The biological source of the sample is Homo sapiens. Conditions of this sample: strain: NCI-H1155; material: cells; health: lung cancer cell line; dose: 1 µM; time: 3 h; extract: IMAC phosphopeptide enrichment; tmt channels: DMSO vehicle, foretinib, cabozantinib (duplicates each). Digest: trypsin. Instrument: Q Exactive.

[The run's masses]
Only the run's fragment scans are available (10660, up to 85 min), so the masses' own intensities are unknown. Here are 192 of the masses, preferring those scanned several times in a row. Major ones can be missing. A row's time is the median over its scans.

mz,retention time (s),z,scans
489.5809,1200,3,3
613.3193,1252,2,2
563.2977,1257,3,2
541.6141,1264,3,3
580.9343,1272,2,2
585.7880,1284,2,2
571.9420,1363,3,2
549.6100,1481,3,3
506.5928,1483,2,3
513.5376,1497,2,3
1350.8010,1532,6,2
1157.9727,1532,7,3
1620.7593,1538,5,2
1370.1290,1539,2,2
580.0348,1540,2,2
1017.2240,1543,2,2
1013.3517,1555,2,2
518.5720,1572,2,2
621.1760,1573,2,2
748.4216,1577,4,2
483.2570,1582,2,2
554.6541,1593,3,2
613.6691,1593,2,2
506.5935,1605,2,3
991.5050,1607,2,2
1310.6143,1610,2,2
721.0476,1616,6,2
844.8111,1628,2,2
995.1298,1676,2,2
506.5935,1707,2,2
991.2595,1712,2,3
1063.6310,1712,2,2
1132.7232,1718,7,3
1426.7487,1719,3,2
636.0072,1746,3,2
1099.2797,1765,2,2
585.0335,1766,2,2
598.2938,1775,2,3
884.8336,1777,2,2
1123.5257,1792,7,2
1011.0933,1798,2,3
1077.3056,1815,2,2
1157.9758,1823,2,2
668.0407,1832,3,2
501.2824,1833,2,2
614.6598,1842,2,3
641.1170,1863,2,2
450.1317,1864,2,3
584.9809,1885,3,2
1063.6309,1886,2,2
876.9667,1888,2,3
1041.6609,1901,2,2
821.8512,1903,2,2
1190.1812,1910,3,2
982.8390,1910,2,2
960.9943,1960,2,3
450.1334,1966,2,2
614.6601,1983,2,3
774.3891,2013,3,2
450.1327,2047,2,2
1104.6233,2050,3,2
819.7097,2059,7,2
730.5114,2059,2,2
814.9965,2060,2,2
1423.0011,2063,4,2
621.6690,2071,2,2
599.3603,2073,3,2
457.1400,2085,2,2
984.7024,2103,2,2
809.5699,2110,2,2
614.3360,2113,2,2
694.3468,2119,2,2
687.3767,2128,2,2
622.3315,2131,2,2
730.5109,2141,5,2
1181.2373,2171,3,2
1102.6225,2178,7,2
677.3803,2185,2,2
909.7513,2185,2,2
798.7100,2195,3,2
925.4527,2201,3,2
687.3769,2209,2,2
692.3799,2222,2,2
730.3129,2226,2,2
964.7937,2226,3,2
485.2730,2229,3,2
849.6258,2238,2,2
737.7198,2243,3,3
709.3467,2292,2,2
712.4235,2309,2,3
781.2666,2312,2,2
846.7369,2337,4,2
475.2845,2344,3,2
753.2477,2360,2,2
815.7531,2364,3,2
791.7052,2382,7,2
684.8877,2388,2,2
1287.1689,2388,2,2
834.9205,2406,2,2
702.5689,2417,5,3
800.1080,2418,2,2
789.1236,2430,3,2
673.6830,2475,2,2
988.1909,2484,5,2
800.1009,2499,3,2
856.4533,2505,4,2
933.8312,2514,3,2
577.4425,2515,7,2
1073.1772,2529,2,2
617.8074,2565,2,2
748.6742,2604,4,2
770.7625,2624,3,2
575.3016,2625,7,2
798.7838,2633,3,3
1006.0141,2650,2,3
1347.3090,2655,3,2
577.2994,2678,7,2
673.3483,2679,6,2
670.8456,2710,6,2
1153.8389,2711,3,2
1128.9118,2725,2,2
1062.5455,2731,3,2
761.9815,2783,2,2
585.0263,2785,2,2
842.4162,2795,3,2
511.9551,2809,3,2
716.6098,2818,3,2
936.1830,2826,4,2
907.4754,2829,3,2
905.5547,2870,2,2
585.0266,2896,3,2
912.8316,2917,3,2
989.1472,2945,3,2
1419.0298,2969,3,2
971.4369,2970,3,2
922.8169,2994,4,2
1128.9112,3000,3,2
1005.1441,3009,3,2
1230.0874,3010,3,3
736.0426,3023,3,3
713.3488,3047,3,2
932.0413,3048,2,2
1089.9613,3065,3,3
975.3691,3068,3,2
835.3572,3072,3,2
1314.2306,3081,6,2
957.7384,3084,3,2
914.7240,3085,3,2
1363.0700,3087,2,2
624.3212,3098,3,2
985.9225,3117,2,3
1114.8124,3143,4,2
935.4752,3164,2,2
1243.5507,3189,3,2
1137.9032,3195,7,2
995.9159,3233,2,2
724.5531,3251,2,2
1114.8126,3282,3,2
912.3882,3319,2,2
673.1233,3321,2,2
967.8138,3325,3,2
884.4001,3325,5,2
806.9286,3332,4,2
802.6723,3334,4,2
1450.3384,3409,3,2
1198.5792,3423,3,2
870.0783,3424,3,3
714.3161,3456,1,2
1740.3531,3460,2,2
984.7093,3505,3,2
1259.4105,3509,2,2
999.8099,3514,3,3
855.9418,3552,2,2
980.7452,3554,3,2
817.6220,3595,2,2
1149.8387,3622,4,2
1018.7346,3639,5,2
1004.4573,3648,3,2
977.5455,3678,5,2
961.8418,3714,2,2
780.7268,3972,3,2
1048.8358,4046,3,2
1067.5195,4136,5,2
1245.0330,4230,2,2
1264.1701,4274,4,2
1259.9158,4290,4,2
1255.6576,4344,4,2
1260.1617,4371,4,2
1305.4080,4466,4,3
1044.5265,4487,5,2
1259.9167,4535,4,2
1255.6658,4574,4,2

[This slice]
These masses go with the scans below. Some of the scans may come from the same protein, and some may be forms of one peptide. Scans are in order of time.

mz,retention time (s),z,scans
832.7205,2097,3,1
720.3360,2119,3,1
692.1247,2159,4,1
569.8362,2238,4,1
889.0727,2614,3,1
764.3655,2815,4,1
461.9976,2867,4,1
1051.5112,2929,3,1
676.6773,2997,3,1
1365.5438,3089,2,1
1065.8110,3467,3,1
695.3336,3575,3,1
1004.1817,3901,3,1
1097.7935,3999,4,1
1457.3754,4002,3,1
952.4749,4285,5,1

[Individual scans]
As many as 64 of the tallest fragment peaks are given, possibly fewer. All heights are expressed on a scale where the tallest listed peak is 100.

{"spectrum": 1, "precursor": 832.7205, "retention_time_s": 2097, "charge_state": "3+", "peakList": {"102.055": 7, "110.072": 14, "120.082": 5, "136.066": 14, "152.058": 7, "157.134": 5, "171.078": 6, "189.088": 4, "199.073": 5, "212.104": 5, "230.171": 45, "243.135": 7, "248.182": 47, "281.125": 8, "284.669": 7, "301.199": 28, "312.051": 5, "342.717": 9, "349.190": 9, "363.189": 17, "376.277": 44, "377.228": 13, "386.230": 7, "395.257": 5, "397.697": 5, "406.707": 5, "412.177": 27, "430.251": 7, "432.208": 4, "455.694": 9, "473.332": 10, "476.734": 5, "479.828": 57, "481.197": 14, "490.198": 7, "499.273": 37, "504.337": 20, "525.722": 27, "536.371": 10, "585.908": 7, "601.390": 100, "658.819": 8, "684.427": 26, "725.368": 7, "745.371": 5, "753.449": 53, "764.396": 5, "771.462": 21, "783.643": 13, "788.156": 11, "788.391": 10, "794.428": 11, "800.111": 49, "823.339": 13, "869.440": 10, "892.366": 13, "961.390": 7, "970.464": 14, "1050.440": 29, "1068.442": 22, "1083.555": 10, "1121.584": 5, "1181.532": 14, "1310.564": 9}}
Peptide candidates:
#1 (+229.16)-AES(+79.97)PESSAIESTQST(+79.97)PQK(+229.16) as its M+1 isotope (98%)
Source protein: Sister chromatid cohesion protein PDS5 homolog B (PDS5B, Q9NTI5)
Assigned peaks:
mz,ion
102.055,immonium E
171.078,internal ST-H2O
189.088,internal ST
230.171,whole tag
243.135,internal IE
301.199,y3++
342.717,y4-H3PO4++
376.277,y1
386.230,y5-H3PO4++
430.251,b2
499.273,b3-H3PO4
504.337,y2
601.390,y3
684.427,y4-H3PO4
725.368,b5-H3PO4
764.396,y4-H2O
771.462,y5-H3PO4
823.339,b5
869.440,y5
892.366,b6-H2O
970.464,b8-H3PO4
1050.440,b8-H2O
1068.442,b8
1083.555,b9-H3PO4
1181.532,b9
1310.564,b10

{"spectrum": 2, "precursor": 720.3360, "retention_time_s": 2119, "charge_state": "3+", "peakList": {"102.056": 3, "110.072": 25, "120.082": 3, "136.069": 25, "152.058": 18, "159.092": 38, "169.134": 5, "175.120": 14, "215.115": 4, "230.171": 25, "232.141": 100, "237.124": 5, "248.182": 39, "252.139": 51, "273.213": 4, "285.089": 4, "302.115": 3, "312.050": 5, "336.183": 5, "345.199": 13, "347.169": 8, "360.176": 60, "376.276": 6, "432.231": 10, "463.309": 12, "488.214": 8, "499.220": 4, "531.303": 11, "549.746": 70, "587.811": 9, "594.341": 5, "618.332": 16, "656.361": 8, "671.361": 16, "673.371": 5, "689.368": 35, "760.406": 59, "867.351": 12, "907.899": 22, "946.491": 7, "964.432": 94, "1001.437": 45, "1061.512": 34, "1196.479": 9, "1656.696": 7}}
Peptide candidates:
#1 (+229.16)-DSVSAAWDTYDTDRDGR (99%)
Source protein: Reticulocalbin-3 (RCN3, Q96D15)
Assigned peaks:
mz,ion
159.092,immonium W
175.120,y1
215.115,y2-NH3
230.171,whole tag
232.141,y2
252.139,y4++
302.115,internal WD
345.199,b1
347.169,y3
360.176,y6++
432.231,b2
488.214,internal DTDR
499.220,y8++
531.303,b3
549.746,y9++
618.332,b4
671.361,b5-H2O
689.368,b5
760.406,b6
907.899,y16++
946.491,b7
964.432,b15++
1061.512,b8
1196.479,y10-NH3

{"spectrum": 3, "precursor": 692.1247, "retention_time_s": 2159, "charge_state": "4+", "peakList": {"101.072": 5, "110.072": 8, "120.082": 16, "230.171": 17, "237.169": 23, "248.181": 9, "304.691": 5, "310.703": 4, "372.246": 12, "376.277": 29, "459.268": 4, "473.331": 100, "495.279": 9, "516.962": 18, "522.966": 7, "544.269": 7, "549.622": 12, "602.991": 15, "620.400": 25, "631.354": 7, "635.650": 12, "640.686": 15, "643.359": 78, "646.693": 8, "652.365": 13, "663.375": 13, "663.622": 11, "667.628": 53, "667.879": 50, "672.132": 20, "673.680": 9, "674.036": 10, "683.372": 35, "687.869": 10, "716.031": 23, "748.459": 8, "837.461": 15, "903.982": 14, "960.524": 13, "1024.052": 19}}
Peptide candidates:
#1 (+229.16)-S(+79.97)K(+229.16)SMDK(+229.16)SDEELQFPK(+229.16) (60%)
#2 (+229.16)-SK(+229.16)S(+79.97)MDK(+229.16)SDEELQFPK(+229.16) (40%)
Positional isomers that this scan does not fully resolve.
Source protein: Protein spire homolog 1 (SPIRE1, Q08AE8)
Assigned peaks for the leading candidate:
mz,ion
101.072,immonium Q
120.082,immonium F
230.171,whole tag
237.169,y2++
310.703,y3++
372.246,b3-H3PO4++
376.277,y1
473.331,y2
495.279,b5-H3PO4++
544.269,b5++
549.622,b8+++
620.400,y3
635.650,b10+++
667.628,precursor-H3PO4++++
667.879,precursor-H3PO4++++ isotope
687.869,precursor-NH3++++
716.031,b12+++
748.459,y4
903.982,b10-H3PO4++
960.524,b11-H3PO4++

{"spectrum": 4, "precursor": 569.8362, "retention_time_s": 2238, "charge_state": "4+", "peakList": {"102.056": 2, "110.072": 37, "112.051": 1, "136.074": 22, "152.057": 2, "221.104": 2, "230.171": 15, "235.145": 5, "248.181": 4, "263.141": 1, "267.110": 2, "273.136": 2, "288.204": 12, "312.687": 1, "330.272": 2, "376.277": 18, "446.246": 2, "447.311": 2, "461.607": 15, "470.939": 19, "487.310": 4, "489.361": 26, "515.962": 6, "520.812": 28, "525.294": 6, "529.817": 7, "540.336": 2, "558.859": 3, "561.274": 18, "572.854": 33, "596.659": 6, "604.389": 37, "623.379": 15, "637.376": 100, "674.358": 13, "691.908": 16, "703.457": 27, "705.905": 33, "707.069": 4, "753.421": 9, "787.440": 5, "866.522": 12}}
Peptide candidates:
#1 (+229.16)-SEDLLK(+229.16)EHYVDLK(+229.16) (99%)
Source protein: Nucleoside diphosphate kinase A (NME1, P15531) (or a close relative)
Assigned peaks:
mz,ion
102.056,immonium E
110.072,immonium H
136.074,immonium Y
230.171,whole tag
235.145,internal YV-CO
263.141,internal YV
267.110,internal EH
376.277,y1
446.246,b2
470.939,b8+++
487.310,internal K(+229.16)E
489.361,y2
525.294,b9+++
561.274,b3
572.854,b6++
596.659,b11+++
604.389,y3
637.376,b7++
674.358,b4
703.457,y4
705.905,b8++
787.440,b5
866.522,y5

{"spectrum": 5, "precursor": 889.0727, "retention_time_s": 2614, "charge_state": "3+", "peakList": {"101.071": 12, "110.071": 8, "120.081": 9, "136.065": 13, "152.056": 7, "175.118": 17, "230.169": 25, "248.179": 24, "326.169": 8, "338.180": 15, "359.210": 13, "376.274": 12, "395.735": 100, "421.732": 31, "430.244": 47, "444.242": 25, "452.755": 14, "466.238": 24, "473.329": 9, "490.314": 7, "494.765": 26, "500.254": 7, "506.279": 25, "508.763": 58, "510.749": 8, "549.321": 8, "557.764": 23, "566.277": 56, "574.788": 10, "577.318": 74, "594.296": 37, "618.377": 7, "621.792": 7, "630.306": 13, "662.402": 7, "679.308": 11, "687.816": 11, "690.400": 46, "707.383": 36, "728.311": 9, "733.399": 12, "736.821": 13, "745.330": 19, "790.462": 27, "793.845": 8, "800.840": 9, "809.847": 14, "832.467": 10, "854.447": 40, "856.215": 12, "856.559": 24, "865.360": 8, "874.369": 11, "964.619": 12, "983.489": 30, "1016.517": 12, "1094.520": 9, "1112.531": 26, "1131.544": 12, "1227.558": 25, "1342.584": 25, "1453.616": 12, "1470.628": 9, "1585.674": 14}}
Peptide candidates:
#1 (+229.16)-EFAIM(+15.99)NEDQDDEEFLQQYR (99%)
Source protein: Phosducin-like protein (PDCL, Q13371)
Assigned peaks:
mz,ion
101.071,immonium Q
120.081,immonium F
175.118,y1
230.169,whole tag
338.180,y2
359.210,b1
466.238,y3
506.279,b2
549.321,a3
577.318,b3
594.296,y4
662.402,a4
690.400,b4
707.383,y5
854.447,y6
983.489,y7
1016.517,b7-CH4SO
1094.520,y8-H2O
1112.531,y8
1131.544,b8-CH4SO
1227.558,y9
1342.584,y10
1453.616,y11-NH3
1470.628,y11
1585.674,y12

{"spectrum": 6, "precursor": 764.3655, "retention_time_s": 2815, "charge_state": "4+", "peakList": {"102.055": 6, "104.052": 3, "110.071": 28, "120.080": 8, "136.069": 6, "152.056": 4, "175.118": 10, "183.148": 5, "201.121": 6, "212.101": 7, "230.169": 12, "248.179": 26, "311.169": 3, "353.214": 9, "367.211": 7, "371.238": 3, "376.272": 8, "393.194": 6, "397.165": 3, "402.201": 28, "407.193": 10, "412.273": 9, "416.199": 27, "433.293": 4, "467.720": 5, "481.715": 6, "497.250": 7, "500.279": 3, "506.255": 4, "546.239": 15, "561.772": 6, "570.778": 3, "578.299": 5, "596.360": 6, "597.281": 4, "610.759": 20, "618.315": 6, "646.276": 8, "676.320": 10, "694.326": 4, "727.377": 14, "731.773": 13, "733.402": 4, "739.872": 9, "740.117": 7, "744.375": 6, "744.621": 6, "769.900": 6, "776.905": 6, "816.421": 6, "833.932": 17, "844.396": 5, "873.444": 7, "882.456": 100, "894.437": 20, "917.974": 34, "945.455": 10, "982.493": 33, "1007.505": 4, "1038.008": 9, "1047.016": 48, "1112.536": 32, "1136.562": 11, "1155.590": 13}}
Peptide candidates:
#1 (+229.16)-S(+79.97)LPSHMEEAPNVFQLYQRPTSASR (90%)
Source protein: Intermembrane lipid transfer protein VPS13D (VPS13D, Q5THJ4)
Assigned peaks:
mz,ion
102.055,immonium E
104.052,immonium M
110.071,immonium H
120.080,immonium F
175.118,y1
212.101,internal PN
230.169,whole tag
311.169,internal PNV
367.211,b5-H3PO4++
397.165,b1
402.201,y4-H2O
407.193,b5-H2O++
412.273,b2-H3PO4
416.199,b5++
481.715,b6++
497.250,b7-H3PO4++
546.239,b7++
561.772,b8-H3PO4++
596.360,b4-H3PO4
610.759,b8++
618.315,y6
646.276,b9++
676.320,b4-H2O
694.326,b4
727.377,y12++
739.872,precursor-H3PO4++++
740.117,precursor-H3PO4++++ isotope
776.905,y13++
833.932,y14++
873.444,y15-H2O++
882.456,y15++
917.974,y16++
982.493,y17++
1038.008,y18-H2O++
1047.016,y18++
1112.536,y19++

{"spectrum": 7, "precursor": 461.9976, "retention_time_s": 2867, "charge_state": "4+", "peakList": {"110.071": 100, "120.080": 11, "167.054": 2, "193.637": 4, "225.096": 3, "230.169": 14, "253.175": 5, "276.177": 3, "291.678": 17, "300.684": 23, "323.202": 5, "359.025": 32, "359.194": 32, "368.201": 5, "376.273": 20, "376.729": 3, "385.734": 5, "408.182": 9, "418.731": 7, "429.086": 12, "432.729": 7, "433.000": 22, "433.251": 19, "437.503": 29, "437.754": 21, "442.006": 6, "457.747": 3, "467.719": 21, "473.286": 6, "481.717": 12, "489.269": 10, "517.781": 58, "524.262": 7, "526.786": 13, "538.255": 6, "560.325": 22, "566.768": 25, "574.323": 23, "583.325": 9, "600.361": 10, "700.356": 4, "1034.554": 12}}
Peptide candidates:
#1 (+229.16)-RFS(+79.97)DFLGLHSK(+229.16) (99%)
Source protein: Sorting nexin-2 (SNX2, O60749)
Assigned peaks:
mz,ion
110.071,immonium H
120.080,immonium F
193.637,b1++
225.096,internal HS
230.169,whole tag
291.678,y3-H2O++
300.684,y3++
359.194,b4-H3PO4++
376.273,y1
376.729,y5-H2O++
385.734,y5++
408.182,b4++
432.729,b5-H3PO4++
437.503,precursor-H3PO4++++
437.754,precursor-H3PO4++++ isotope
481.717,b5++
489.269,b6-H3PO4++
517.781,b7-H3PO4++
538.255,b6++
566.768,b7++
574.323,b8-H3PO4++
600.361,y3
1034.554,b7-H3PO4

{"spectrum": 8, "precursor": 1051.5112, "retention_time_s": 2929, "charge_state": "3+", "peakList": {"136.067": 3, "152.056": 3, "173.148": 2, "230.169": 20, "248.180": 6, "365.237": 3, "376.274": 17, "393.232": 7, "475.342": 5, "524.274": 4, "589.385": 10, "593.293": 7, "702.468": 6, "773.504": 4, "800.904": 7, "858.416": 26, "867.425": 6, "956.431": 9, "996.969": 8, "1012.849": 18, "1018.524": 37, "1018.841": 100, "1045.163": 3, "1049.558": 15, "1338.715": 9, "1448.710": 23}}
Peptide candidates:
#1 (+229.16)-YMS(+79.97)FTDK(+229.16)SAEDYNSSNALNVK(+229.16) as its M+1 isotope (95%)
Source protein: Serine/threonine-protein kinase PAK 1 (PAK1, Q13153)
Assigned peaks:
mz,ion
230.169,whole tag
365.237,a1
376.274,y1
393.232,b1
475.342,y2
524.274,b2
589.385,y3
593.293,b3-H3PO4
702.468,y4
773.504,y5
800.904,b10-H3PO4++
858.416,b11-H3PO4++
956.431,b6-H3PO4
996.969,b13-H3PO4++
1018.524,precursor-H3PO4+++
1045.163,precursor-H2O+++
1049.558,y15++
1338.715,y10

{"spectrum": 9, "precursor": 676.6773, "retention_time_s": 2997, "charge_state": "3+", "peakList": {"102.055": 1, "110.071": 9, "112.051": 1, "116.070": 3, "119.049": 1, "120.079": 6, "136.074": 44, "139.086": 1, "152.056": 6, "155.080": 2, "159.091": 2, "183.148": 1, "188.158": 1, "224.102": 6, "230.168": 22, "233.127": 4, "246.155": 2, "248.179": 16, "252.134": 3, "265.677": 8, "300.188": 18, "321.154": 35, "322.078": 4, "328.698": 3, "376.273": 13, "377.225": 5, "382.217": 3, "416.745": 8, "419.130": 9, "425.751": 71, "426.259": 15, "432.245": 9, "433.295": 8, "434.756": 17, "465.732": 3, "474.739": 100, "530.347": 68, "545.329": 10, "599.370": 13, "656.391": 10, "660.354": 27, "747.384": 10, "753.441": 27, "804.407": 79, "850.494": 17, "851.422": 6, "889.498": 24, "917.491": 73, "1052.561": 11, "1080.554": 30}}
Peptide candidates:
#1 (+229.16)-AMLDSGIYPPGS(+79.97)PGK(+229.16) (99%)
Source protein: SNARE-associated protein Snapin (SNAPIN, O95295)
Assigned peaks:
mz,ion
136.074,immonium Y
155.080,internal PG
230.168,whole tag
252.134,internal PPG
265.677,y3++
300.188,y4-H3PO4++
322.078,internal PGS(+79.97)
328.698,y5-H3PO4++
376.273,y1
377.225,y6-H3PO4++
419.130,internal PPGS(+79.97)
425.751,y7-H3PO4++
432.245,b2
433.295,y2
465.732,y7-H2O++
474.739,y7++
530.347,y3
545.329,b3
599.370,y4-H3PO4
656.391,y5-H3PO4
660.354,b4
747.384,b5
753.441,y6-H3PO4
804.407,b6
850.494,y7-H3PO4
851.422,y6
889.498,a7
917.491,b7
1052.561,a8
1080.554,b8

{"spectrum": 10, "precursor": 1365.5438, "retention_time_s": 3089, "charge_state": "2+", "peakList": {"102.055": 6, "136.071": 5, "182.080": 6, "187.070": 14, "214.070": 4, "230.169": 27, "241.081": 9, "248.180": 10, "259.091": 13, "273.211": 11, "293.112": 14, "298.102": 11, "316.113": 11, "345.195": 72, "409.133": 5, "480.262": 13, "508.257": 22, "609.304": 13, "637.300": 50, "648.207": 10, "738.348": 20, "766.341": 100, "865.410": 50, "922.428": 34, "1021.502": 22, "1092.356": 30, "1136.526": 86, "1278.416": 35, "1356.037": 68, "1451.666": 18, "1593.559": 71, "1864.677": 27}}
Peptide candidates:
#1 (+229.16)-DYTYRDYGHS(+79.97)SS(+79.97)RDDYPSR as its M+1 isotope (10%)
#2 (+229.16)-DYTYRDYGHS(+79.97)S(+79.97)SRDDYPSR as its M+1 isotope (10%)
#3 (+229.16)-DYTYRDYGHSS(+79.97)S(+79.97)RDDYPSR as its M+1 isotope (10%)
#4 none of these (70%)
Positional isomers that this scan does not fully resolve.
Source protein: RNA-binding motif protein, X chromosome (RBMX, P38159) (or a close relative), if the peptide is right
Assigned peaks for the leading candidate:
mz,ion
230.169,whole tag
345.195,b1
480.262,a2
508.257,b2
609.304,b3
637.300,y5
1356.037,precursor-H2O++

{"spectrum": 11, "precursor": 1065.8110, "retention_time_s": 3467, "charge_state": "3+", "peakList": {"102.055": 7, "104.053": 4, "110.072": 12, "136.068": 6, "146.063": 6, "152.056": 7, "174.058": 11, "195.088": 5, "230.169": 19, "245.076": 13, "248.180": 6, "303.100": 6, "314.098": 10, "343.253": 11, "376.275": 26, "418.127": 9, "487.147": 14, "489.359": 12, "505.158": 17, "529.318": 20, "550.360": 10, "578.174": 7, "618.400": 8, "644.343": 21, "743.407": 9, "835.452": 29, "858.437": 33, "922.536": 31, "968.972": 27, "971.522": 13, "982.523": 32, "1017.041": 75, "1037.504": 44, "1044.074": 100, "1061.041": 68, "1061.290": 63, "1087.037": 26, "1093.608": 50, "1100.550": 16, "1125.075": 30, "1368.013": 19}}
Peptide candidates:
#1 [+42.0106]-MEDSMDMDM[+15.9949]SPLRPQNYLFGC[+58.0055]ELK[+229.1629] (40%)
#2 [+42.0106]-MEDSMDM[+15.9949]DMSPLRPQNYLFGC[+58.0055]ELK[+229.1629] (35%)
#3 [+42.0106]-MEDSM[+15.9949]DMDMSPLRPQNYLFGC[+58.0055]ELK[+229.1629] (15%)
Positional isomers that this scan does not fully resolve.
Source protein: Nucleophosmin (NPM1, P06748)
Assigned peaks for the leading candidate:
mz,ion
102.055,immonium E
104.053,immonium M
146.063,a1
174.058,b1
230.169,whole tag
303.100,b2
376.275,y1
418.127,b3
487.147,b4-H2O
489.359,y2
505.158,b4
618.400,y3

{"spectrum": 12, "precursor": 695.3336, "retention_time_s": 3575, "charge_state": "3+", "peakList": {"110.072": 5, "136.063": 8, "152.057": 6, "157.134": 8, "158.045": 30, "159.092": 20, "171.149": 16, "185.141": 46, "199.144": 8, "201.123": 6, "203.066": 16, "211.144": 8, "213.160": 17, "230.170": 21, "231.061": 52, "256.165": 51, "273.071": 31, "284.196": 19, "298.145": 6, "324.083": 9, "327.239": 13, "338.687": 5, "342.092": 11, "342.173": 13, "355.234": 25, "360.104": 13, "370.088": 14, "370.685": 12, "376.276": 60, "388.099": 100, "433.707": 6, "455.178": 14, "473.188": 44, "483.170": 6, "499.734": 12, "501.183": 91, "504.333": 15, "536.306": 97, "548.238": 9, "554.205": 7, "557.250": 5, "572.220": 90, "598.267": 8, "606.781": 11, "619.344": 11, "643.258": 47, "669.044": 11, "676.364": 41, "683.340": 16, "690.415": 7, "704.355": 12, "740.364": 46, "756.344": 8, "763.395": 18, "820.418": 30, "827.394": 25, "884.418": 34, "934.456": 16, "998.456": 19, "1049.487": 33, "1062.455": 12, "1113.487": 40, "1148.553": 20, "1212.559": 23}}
Peptide candidates: no confident match

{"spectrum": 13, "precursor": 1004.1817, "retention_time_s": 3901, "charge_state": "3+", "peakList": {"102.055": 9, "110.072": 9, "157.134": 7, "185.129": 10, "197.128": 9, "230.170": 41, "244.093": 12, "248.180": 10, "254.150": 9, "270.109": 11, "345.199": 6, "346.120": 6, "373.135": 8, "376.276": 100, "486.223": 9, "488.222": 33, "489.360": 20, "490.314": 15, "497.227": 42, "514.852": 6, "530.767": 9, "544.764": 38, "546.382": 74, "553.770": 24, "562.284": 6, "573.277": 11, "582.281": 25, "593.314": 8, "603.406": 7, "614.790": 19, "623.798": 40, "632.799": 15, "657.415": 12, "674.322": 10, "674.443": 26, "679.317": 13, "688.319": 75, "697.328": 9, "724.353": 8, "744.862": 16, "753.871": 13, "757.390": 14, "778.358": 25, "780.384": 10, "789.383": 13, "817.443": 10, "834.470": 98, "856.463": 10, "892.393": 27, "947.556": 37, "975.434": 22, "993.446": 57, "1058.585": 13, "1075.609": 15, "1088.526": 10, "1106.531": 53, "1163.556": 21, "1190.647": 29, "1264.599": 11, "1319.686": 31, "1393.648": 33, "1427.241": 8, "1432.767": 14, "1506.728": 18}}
Peptide candidates:
#1 [+229.1629]-W[+31.9898]NTDNTLGTEIAIEDQIC[+58.0055]QGLK[+229.1629] (40%)
#2 none of these (60%)
Source protein: Non-selective voltage-gated ion channel VDAC2 (VDAC2, P45880), if the peptide is right
Assigned peaks:
mz,ion
102.055,immonium E
230.170,whole tag
373.135,internal EDQ
376.276,y1
486.223,internal IEDQ
489.360,y2
546.382,y3
562.284,b2
657.415,y4-NH3
674.443,y4
778.358,b4
892.393,b5
975.434,b6-H2O
993.446,b6
1088.526,b7-H2O
1106.531,b7
1163.556,b8
1264.599,b9
1393.648,b10
1506.728,b11

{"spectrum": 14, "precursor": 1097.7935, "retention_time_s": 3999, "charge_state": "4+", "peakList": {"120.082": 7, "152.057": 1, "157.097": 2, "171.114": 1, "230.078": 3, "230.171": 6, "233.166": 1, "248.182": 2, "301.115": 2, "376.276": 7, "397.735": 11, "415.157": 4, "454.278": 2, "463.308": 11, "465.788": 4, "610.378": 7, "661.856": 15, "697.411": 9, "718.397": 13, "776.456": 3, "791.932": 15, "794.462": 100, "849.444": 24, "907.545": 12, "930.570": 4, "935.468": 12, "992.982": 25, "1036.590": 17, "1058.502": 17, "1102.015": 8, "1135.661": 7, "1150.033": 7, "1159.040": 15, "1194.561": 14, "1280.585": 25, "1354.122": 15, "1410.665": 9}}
Peptide candidates:
#1 (+229.16)-VEK(+229.16)DYNDLFDGDDM(+15.99)SNAGDFLNDNAVEIPSFSK(+229.16) as its M+3 isotope (40%)
#2 (+229.16)-VEK(+229.16)DYNDLFDGDDM(+15.99)SNAGDFLNDN(+0.98)AVEIPSFSK(+229.16) as its M+2 isotope (35%)
#3 (+229.16)-VEK(+229.16)DYNDLFDGDDM(+15.99)SN(+0.98)AGDFLNDNAVEIPSFSK(+229.16) as its M+2 isotope (5%)
#4 (+229.16)-VEK(+229.16)DYNDLFDGDDM(+15.99)SNAGDFLN(+0.98)DNAVEIPSFSK(+229.16) as its M+2 isotope (5%)
A deamidated peptide is hard to tell from a heavier isotope of the unmodified one.
Source protein: WD repeat and HMG-box DNA-binding protein 1 (WDHD1, O75717)
Assigned peaks for the leading candidate:
mz,ion
120.082,immonium F
171.114,internal AV
230.078,internal ND
230.171,whole tag
301.115,internal DNA
376.276,y1
397.735,y5++
415.157,internal NDNA
454.278,y6++
463.308,y2
465.788,b4++
610.378,y3
661.856,b7++
697.411,y4
718.397,b8++
776.456,y5-H2O
791.932,b9++
794.462,y5
849.444,b10++
907.545,y6
930.570,b4
935.468,b12++
992.982,b13++
1036.590,y7
1135.661,y8

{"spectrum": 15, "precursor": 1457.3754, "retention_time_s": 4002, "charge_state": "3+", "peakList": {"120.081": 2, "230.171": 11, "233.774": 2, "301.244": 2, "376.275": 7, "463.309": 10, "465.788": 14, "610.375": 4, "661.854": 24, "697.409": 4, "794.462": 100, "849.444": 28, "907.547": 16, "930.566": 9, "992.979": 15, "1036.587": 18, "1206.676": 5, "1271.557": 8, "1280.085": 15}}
Peptide candidates:
#1 (+229.16)-VEK(+229.16)DYNDLFDGDDMSNAGDFLNDNAVEIPSFSK(+229.16) as its M+1 isotope (50%)
#2 (+229.16)-VEK(+229.16)DYNDLFDGDDMSNAGDFLNDN(+0.98)AVEIPSFSK(+229.16) (20%)
#3 (+229.16)-VEK(+229.16)DYNDLFDGDDMSN(+0.98)AGDFLNDNAVEIPSFSK(+229.16) (10%)
#4 (+229.16)-VEK(+229.16)DYNDLFDGDDMSNAGDFLN(+0.98)DNAVEIPSFSK(+229.16) (10%)
A deamidated peptide is hard to tell from a heavier isotope of the unmodified one.
Source protein: WD repeat and HMG-box DNA-binding protein 1 (WDHD1, O75717)
Assigned peaks for the leading candidate:
mz,ion
120.081,immonium F
230.171,whole tag
301.244,a1
376.275,y1
463.309,y2
465.788,b4++
610.375,y3
661.854,b7++
697.409,y4
794.462,y5
849.444,b10++
907.547,y6
930.566,b4
992.979,b13++
1036.587,y7

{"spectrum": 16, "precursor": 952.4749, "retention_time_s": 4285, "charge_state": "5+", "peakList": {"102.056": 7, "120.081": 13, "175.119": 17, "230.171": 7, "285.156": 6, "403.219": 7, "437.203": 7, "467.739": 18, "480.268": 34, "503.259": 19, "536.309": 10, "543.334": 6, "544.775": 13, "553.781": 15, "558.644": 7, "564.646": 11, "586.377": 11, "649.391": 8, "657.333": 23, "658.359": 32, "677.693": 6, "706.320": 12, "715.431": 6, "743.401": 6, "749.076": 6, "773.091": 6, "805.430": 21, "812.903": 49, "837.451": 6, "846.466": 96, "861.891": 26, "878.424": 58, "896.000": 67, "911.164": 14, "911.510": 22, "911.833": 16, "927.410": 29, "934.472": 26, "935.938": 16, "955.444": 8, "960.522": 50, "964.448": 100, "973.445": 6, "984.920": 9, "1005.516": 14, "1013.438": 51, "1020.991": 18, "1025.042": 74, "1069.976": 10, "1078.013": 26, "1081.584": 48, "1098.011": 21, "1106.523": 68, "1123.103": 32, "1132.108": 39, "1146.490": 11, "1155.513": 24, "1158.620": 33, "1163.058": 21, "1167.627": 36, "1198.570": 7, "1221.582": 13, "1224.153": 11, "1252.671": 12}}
Peptide candidates:
#1 [+229.1629]-ALEDFEATDLK[+229.1629]VEELTALGNLGDMPVDFC[+58.0055]TTRVS[+79.9663]PAHR as its M+1 isotope (65%)
#2 [+229.1629]-ALEDFEATDLK[+229.1629]VEELTALGN[+0.9840]LGDMPVDFC[+58.0055]TTRVS[+79.9663]PAHR (10%)
#3 [+229.1629]-ALEDFEATDLK[+229.1629]VEELTALGNLGDMPVDFC[+58.0055]TT[+79.9663]RVSPAHR as its M+1 isotope (5%)
#4 [+229.1629]-ALEDFEATDLK[+229.1629]VEELTALGNLGDMPVDFC[+58.0055]T[+79.9663]TRVSPAHR as its M+1 isotope (5%)
#5 none of these (15%)
Source protein: Zinc finger protein 318 (ZNF318, Q5VUA4)
Assigned peaks for the leading candidate:
mz,ion
102.056,immonium E
120.081,immonium F
175.119,y1
230.171,whole tag
285.156,internal LGN
480.268,y4
543.334,b3
586.377,internal DLK[+229.1629]
658.359,b4
805.430,b5
846.466,b11++
896.000,b12++
934.472,b6
960.522,b13++
1005.516,b7
1025.042,b14++
1081.584,b15++
1123.103,b16-H2O++
1132.108,b16++
1158.620,b17-H2O++
1167.627,b17++
1221.582,b9
1252.671,b19++

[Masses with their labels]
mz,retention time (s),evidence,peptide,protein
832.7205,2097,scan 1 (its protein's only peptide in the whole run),(+229.16)-AES(+79.97)PESSAIESTQST(+79.97)PQK(+229.16) as its M+1 isotope,PDS5B (rests on one peptide)
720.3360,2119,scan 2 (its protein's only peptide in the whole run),(+229.16)-DSVSAAWDTYDTDRDGR,RCN3 (rests on one peptide)
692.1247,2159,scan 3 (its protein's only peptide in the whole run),(+229.16)-S(+79.97)K(+229.16)SMDK(+229.16)SDEELQFPK(+229.16) (site uncertain),SPIRE1 (rests on one peptide)
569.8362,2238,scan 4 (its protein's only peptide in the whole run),(+229.16)-SEDLLK(+229.16)EHYVDLK(+229.16),NME1 (or a close relative) (rests on one peptide)
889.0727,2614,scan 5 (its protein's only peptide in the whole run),(+229.16)-EFAIM(+15.99)NEDQDDEEFLQQYR,PDCL (rests on one peptide)
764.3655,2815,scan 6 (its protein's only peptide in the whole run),(+229.16)-S(+79.97)LPSHMEEAPNVFQLYQRPTSASR,VPS13D (rests on one peptide)
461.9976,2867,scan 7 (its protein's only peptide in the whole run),(+229.16)-RFS(+79.97)DFLGLHSK(+229.16),SNX2 (rests on one peptide)
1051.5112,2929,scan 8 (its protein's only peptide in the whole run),(+229.16)-YMS(+79.97)FTDK(+229.16)SAEDYNSSNALNVK(+229.16) as its M+1 isotope,PAK1 (rests on one peptide)
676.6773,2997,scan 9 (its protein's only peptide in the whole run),(+229.16)-AMLDSGIYPPGS(+79.97)PGK(+229.16),SNAPIN (rests on one peptide)
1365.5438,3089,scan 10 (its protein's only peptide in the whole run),(+229.16)-DYTYRDYGHS(+79.97)SS(+79.97)RDDYPSR as its M+1 isotope (only a guess),"RBMX (or a close relative), if the peptide is right (rests on one peptide)"
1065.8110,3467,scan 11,[+42.0106]-MEDSMDMDM[+15.9949]SPLRPQNYLFGC[+58.0055]ELK[+229.1629] (site uncertain),NPM1
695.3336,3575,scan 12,no label,-
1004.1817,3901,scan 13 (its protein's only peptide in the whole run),[+229.1629]-W[+31.9898]NTDNTLGTEIAIEDQIC[+58.0055]QGLK[+229.1629] (only a guess),"VDAC2, if the peptide is right (rests on one peptide)"
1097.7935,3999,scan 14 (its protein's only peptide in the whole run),(+229.16)-VEK(+229.16)DYNDLFDGDDM(+15.99)SNAGDFLNDNAVEIPSFSK(+229.16) as its M+3 isotope (uncertain),WDHD1 (rests on one peptide)
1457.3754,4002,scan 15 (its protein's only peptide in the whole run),(+229.16)-VEK(+229.16)DYNDLFDGDDMSNAGDFLNDNAVEIPSFSK(+229.16) as its M+1 isotope (uncertain),WDHD1 (rests on one peptide)
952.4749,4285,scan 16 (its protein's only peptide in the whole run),[+229.1629]-ALEDFEATDLK[+229.1629]VEELTALGNLGDMPVDFC[+58.0055]TTRVS[+79.9663]PAHR as its M+1 isotope (modification uncertain),ZNF318 (rests on one peptide)